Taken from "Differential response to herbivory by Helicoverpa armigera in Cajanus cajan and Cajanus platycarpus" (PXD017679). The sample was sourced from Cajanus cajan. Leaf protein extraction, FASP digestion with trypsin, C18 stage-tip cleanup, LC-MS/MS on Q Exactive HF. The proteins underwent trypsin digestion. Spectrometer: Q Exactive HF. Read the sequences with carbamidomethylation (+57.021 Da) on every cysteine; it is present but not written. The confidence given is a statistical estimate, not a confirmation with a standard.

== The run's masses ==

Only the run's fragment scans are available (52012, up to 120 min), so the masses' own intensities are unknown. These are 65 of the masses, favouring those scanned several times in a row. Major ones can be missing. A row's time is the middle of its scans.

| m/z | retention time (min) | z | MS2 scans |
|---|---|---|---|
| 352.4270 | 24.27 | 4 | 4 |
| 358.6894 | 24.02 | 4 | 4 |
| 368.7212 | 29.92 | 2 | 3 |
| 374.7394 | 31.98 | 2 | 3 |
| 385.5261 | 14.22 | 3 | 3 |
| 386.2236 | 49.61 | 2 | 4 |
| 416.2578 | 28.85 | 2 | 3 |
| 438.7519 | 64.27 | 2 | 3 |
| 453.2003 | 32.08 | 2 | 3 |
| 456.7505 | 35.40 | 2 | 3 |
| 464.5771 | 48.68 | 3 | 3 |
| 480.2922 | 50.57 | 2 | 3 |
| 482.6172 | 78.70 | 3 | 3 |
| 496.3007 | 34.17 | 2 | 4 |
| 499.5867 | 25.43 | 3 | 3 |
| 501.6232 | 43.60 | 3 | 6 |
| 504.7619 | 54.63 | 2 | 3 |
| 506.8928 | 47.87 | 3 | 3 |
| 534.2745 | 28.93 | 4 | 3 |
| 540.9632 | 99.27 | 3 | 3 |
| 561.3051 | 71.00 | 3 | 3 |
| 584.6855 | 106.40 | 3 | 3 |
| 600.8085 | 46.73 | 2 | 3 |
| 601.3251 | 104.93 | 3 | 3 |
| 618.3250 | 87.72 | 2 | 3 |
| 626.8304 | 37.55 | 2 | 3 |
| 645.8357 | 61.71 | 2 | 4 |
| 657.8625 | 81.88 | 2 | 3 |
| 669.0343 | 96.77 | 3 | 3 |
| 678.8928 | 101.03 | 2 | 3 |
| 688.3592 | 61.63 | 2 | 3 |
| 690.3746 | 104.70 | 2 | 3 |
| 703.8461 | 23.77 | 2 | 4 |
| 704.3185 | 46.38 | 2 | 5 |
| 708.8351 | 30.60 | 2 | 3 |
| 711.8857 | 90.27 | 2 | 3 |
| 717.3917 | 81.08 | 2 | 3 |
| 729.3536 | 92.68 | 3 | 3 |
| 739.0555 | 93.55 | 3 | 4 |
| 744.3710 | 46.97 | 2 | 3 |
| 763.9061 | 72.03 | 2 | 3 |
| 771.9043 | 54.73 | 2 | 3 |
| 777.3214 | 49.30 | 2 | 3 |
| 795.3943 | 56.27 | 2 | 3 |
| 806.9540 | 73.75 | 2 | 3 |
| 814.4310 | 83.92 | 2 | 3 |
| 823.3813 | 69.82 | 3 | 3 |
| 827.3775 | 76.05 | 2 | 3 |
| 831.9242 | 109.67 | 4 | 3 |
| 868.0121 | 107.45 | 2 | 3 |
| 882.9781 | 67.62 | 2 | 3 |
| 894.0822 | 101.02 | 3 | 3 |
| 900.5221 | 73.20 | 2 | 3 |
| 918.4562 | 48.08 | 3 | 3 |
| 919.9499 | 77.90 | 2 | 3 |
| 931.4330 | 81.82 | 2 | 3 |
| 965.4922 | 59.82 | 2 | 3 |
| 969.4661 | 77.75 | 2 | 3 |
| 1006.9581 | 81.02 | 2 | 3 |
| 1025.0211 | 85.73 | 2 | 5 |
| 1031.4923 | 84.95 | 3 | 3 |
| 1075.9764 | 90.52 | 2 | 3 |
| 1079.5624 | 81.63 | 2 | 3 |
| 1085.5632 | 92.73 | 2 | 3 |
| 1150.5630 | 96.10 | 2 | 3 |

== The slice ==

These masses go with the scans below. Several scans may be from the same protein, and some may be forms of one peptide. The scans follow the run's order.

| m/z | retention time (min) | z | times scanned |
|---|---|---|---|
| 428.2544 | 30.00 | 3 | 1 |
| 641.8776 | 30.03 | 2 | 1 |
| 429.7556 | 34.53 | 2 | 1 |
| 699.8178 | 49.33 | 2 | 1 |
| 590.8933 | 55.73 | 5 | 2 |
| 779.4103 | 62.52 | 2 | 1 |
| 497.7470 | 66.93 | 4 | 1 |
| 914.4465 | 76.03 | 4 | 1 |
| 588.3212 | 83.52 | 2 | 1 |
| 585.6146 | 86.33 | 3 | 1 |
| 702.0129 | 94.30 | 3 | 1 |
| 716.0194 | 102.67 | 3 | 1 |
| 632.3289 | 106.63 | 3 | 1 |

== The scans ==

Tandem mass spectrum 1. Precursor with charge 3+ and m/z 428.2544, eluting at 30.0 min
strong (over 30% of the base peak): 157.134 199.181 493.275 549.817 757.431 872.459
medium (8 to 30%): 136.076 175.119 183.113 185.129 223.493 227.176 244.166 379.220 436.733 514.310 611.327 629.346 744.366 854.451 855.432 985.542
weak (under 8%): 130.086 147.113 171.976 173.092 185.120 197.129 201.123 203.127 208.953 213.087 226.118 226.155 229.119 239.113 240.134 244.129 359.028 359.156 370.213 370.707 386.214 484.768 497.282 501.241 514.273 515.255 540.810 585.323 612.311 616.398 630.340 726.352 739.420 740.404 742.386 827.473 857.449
Top candidate: AILIDKDRNPK
Confidence in the match: 99%
Also possible: nothing close
Protein: 3-hydroxyisobutyryl-CoA hydrolase (KK1_013431, A0A151TJ75)
Fragment assignments: 147.113 y1, 244.166 y2, 514.310 y4, 757.431 y6, 379.220 y6^2, 872.459 y7, 436.733 y7^2, 985.542 y8, 493.275 y8^2, 549.817 y9^2, 185.129 b2, 130.086 y1-NH3, 226.155 y2-H2O, 497.282 y4-NH3, 611.327 y5-H2O, 612.311 y5-NH3, 739.420 y6-H2O, 740.404 y6-NH3, 370.213 y6-H2O^2, 370.707 y6-NH3^2, 854.451 y7-H2O, 855.432 y7-NH3, 540.810 y9-H2O^2, 157.134 a2, 199.181 internal IL-CO, 201.123 internal ID-CO, 227.176 internal IL, 229.119 internal ID, 244.129 internal DK, 359.156 internal DKD, 514.273 internal KDRN, 515.255 internal DKDR

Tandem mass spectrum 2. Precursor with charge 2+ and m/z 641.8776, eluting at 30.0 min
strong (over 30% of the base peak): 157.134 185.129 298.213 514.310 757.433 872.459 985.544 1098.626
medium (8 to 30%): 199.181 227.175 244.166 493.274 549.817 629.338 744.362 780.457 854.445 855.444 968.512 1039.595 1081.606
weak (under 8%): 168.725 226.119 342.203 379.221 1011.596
The same neutral mass as scan 1, at another charge and at about the same time. The peaks in common include scan 1's y2, y4, y6, y6^2, y7, y8, y8^2 and y9^2.
Top candidate: AILIDKDRNPK
Confidence in the match: 99%
Also possible: nothing close
Protein: 3-hydroxyisobutyryl-CoA hydrolase (KK1_013431, A0A151TJ75)
Fragment assignments: 244.166 y2, 514.310 y4, 629.338 y5, 757.433 y6, 379.221 y6^2, 872.459 y7, 985.544 y8, 493.274 y8^2, 1098.626 y9, 549.817 y9^2, 185.129 b2, 298.213 b3, 1039.595 b9, 854.445 y7-H2O, 968.512 y8-NH3, 1081.606 y9-NH3, 157.134 a2, 1011.596 a9, 199.181 internal IL-CO, 227.175 internal IL, 342.203 internal LID, 855.444 y7-H2O iso1

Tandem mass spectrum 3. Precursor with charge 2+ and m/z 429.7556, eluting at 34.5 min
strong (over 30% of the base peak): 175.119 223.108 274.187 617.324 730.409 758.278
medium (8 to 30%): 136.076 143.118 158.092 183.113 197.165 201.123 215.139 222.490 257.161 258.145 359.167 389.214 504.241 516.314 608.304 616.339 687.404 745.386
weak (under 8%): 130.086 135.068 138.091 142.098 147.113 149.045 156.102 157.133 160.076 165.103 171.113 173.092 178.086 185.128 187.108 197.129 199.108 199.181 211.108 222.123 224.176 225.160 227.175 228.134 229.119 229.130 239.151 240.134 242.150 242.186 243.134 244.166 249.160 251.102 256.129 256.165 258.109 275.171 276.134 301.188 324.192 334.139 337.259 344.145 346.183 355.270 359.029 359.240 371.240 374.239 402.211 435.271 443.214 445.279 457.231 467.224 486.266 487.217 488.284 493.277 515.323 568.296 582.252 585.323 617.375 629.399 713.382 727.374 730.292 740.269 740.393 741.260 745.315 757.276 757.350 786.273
Top candidate: KLENVQK
Confidence in the match: 95%
Also possible: nothing close
Protein: Kinesin-like protein (KK1_004071, A0A151SSM1)
Fragment assignments: 147.113 y1, 275.171 y2, 374.239 y3, 488.284 y4, 617.324 y5, 730.409 y6, 242.186 b2, 130.086 y1-NH3, 257.161 y2-H2O, 258.145 y2-NH3, 713.382 y6-NH3, 224.176 b2-H2O, 225.160 b2-NH3

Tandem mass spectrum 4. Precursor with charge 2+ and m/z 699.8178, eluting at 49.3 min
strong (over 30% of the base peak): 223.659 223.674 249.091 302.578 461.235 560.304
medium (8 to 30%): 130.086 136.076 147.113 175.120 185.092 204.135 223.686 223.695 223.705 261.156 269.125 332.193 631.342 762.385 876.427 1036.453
Top candidate: unknown

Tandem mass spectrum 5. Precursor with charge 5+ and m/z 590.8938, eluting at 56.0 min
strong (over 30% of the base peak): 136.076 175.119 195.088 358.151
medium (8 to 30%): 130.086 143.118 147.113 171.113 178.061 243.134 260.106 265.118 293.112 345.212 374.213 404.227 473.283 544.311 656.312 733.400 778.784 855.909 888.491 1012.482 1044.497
Top candidate: no peptide assigned

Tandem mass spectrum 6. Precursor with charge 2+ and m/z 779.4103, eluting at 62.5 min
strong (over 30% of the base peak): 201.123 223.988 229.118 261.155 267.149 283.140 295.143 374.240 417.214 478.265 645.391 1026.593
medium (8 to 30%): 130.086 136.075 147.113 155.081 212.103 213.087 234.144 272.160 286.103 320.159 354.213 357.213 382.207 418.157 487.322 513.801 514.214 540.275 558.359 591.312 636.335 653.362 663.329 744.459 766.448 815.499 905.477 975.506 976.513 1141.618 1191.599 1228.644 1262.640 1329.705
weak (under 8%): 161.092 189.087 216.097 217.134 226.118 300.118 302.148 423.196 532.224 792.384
Top candidate: VETSDPNAVSAIINK
Confidence in the match: 99%
Also possible: nothing close
Protein: 3-hydroxyisobutyryl-CoA hydrolase (KK1_013431, A0A151TJ75)
Fragment assignments: 147.113 y1, 261.155 y2, 374.240 y3, 487.322 y4, 558.359 y5, 645.391 y6, 744.459 y7, 815.499 y8, 1026.593 y10, 513.801 y10^2, 1141.618 y11, 1228.644 y12, 1329.705 y13, 229.118 b2, 532.224 b5, 130.086 y1-NH3, 357.213 y3-NH3, 514.214 b5-H2O, 201.123 a2, 161.092 internal TS-CO, 189.087 internal TS, 212.103 internal PN, 213.087 internal DP, 272.160 internal SAI, 283.140 internal PNA, 300.118 internal SDP, 382.207 internal PNAV, 540.275 internal PNAVSA

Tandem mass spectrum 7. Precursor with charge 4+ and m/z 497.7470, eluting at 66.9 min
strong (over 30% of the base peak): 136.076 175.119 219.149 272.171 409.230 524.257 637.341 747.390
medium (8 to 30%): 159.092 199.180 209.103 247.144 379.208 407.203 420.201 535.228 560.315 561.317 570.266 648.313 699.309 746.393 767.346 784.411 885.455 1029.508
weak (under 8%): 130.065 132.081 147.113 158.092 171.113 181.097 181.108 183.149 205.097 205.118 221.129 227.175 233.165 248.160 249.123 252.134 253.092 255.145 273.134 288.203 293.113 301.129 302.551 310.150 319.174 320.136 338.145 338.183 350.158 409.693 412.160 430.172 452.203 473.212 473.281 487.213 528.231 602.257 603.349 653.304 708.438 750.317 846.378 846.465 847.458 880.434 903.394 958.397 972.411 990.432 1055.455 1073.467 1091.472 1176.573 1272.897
Top candidate: IPTAHYEFGSTFIDHPR
Confidence in the match: 99%
Also possible: nothing close
Protein: Uncharacterized protein (KK1_015988, A0A151T396)
Fragment assignments: 175.119 y1, 272.171 y2, 409.230 y3, 205.118 y3^2, 524.257 y4, 637.341 y5, 319.174 y5^2, 784.411 y6, 885.455 y7, 1029.508 y9, 1176.573 y10, 158.092 y1-NH3, 255.145 y2-NH3, 183.149 a2, 310.150 internal TAH, 407.203 internal PTAH, 412.160 internal HYE-H2O, 430.172 internal HYE, 473.212 internal TAHY, 570.266 internal PTAHY, 699.309 internal PTAHYE, 136.076 immonium Y

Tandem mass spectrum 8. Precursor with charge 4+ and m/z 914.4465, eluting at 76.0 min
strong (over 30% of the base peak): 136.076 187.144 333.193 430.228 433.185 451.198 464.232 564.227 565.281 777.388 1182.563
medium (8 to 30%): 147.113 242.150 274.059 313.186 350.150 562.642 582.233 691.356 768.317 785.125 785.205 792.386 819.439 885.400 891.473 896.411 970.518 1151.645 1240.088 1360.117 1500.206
Top candidate: no confident match

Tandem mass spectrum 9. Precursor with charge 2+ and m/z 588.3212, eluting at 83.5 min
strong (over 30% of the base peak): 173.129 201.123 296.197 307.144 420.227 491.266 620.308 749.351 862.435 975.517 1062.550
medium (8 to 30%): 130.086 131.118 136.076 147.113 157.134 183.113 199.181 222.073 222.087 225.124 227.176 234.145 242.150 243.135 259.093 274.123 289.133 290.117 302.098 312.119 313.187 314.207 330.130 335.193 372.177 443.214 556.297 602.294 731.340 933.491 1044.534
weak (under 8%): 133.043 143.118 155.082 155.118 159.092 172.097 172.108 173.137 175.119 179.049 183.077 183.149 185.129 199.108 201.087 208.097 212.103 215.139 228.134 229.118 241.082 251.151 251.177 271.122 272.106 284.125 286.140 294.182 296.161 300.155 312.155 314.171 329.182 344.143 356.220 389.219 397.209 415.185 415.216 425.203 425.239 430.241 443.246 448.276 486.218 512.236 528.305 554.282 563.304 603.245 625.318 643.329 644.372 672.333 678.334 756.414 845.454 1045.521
Top candidate: LSLLEEALCK
Confidence in the match: 99%
Also possible: nothing close
Protein: 3-hydroxyisobutyryl-CoA hydrolase (KK1_013431, A0A151TJ75)
Fragment assignments: 147.113 y1, 307.144 y2, 420.227 y3, 491.266 y4, 620.308 y5, 749.351 y6, 862.435 y7, 975.517 y8, 1062.550 y9, 201.123 b2, 314.207 b3, 756.414 b7, 130.086 y1-NH3, 289.133 y2-H2O, 290.117 y2-NH3, 602.294 y5-H2O, 731.340 y6-H2O, 1044.534 y9-H2O, 1045.521 y9-NH3, 183.113 b2-H2O, 296.197 b3-H2O, 173.129 a2, 157.134 internal AL-CO, 183.077 internal EA-H2O, 185.129 internal AL, 199.181 internal LL-CO, 201.087 internal EA, 215.139 internal LE-CO, 225.124 internal LE-H2O, 227.176 internal LL, 241.082 internal EE-H2O, 243.135 internal LE, 259.093 internal EE, 274.123 internal LC, 296.161 internal EAL-H2O, 312.119 internal EEA-H2O, 314.171 internal EAL, 330.130 internal EEA, 356.220 internal LLE, 372.177 internal LEE, 443.214 internal LEEA, 133.043 immonium C(cam)

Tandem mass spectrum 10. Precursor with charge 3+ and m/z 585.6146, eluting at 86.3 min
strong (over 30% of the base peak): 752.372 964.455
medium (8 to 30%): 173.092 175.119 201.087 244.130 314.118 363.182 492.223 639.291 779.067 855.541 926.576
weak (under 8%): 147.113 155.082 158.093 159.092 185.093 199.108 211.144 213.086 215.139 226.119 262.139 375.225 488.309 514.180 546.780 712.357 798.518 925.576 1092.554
Top candidate: EAMMSLKPDLFEGMR
Confidence in the match: 99%
Also possible: nothing close
Protein: Uncharacterized protein (KK1_015988, A0A151T396)
Fragment assignments: 175.119 y1, 363.182 y3, 492.223 y4, 639.291 y5, 752.372 y6, 964.455 y8, 1092.554 y9, 546.780 y9^2, 712.357 y12^2, 201.087 b2, 158.093 y1-NH3, 314.118 b3-H2O, 173.092 a2, 185.093 internal PD-CO, 213.086 internal PD

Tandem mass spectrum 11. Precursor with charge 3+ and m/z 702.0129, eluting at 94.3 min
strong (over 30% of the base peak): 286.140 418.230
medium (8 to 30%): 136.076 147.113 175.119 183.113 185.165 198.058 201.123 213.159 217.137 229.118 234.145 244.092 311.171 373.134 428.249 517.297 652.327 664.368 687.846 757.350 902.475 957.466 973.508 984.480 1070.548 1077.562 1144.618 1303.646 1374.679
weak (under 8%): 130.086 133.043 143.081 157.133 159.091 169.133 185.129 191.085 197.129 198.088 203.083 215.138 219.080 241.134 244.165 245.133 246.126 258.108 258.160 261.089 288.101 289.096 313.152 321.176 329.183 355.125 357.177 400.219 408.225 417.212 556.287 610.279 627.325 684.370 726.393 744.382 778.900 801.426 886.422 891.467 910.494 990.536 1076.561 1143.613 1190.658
Top candidate: LDGAEMLACGLATHFVPSSK
Confidence in the match: 99%
Also possible: nothing close
Protein: 3-hydroxyisobutyryl-CoA hydrolase (KK1_013431, A0A151TJ75)
Fragment assignments: 147.113 y1, 234.145 y2, 321.176 y3, 418.230 y4, 517.297 y5, 664.368 y6, 801.426 y7, 902.475 y8, 973.508 y9, 1143.613 y11, 1303.646 y12, 652.327 y12^2, 1374.679 y13, 687.846 y13^2, 744.382 y14^2, 229.118 b2, 286.140 b3, 357.177 b4, 130.086 y1-NH3, 400.219 y4-H2O, 201.123 a2, 329.183 a4, 157.133 internal LA-CO, 169.133 internal VP-CO, 185.129 internal LA, 197.129 internal VP, 217.137 internal ML-CO, 244.092 internal DGA, 245.133 internal ML, 258.108 internal GAE, 261.089 internal EM, 289.096 internal ACG, 373.134 internal DGAE, 133.043 immonium C(cam)

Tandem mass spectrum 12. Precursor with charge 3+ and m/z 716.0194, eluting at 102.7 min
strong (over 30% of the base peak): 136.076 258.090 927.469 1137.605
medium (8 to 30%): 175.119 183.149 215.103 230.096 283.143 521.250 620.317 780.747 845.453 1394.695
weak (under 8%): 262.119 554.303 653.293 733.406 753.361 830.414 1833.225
Top candidate: VDYFNLPCPIPFEELHR
Confidence in the match: 90%
Also possible: nothing close
Protein: Uncharacterized protein (KK1_015988, A0A151T396)
Fragment assignments: 175.119 y1, 554.303 y4, 830.414 y6, 927.469 y7, 1137.605 y9, 1394.695 y11, 215.103 b2, 230.096 internal PC-CO, 258.090 internal PC, 262.119 internal FN, 753.361 internal PFEELH, 136.076 immonium Y

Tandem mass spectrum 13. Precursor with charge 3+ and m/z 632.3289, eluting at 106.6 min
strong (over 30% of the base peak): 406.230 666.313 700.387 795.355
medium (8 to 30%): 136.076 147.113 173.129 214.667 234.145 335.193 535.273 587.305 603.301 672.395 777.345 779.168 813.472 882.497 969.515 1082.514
Top candidate: KSIEEILSSLEMEATSK
Confidence in the match: 99%
Also possible: nothing close
Protein: 3-hydroxyisobutyryl-CoA hydrolase (KK1_013431, A0A151TJ75)
Fragment assignments: 147.113 y1, 234.145 y2, 335.193 y3, 406.230 y4, 535.273 y5, 666.313 y6, 795.355 y7, 1082.514 y10, 587.305 b5, 700.387 b6, 813.472 b7, 777.345 y7-H2O, 882.497 b8-H2O, 672.395 a6

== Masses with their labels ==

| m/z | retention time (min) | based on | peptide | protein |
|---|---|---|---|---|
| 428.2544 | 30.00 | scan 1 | AILIDKDRNPK | 3-hydroxyisobutyryl-CoA hydrolase (A0A151TJ75) |
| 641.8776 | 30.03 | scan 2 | AILIDKDRNPK | 3-hydroxyisobutyryl-CoA hydrolase (A0A151TJ75) |
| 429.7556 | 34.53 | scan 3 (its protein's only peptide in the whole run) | KLENVQK | Kinesin-like protein (A0A151SSM1) (rests on one peptide) |
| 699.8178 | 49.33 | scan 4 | unlabelled | - |
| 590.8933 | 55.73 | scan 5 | unlabelled | - |
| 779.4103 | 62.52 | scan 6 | VETSDPNAVSAIINK | 3-hydroxyisobutyryl-CoA hydrolase (A0A151TJ75) |
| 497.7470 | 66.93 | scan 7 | IPTAHYEFGSTFIDHPR | Uncharacterized protein (A0A151T396) |
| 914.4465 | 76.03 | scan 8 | unlabelled | - |
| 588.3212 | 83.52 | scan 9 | LSLLEEALCK | 3-hydroxyisobutyryl-CoA hydrolase (A0A151TJ75) |
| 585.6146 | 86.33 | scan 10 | EAMMSLKPDLFEGMR | Uncharacterized protein (A0A151T396) |
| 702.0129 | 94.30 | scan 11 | LDGAEMLACGLATHFVPSSK | 3-hydroxyisobutyryl-CoA hydrolase (A0A151TJ75) |
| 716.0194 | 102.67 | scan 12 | VDYFNLPCPIPFEELHR | Uncharacterized protein (A0A151T396) |
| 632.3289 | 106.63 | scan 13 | KSIEEILSSLEMEATSK | 3-hydroxyisobutyryl-CoA hydrolase (A0A151TJ75) |

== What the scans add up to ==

- Scans 1, 2, 6, 9, 11 and 13: 5 peptides of 3-hydroxyisobutyryl-CoA hydrolase (KK1_013431, A0A151TJ75). These scans cover residues 147-191, 217-233 and 297-307 of its 353 residues.
- Scans 7, 10 and 12: 3 peptides of Uncharacterized protein (KK1_015988, A0A151T396). These scans cover residues 21-52 and 86-102 of its 308 residues.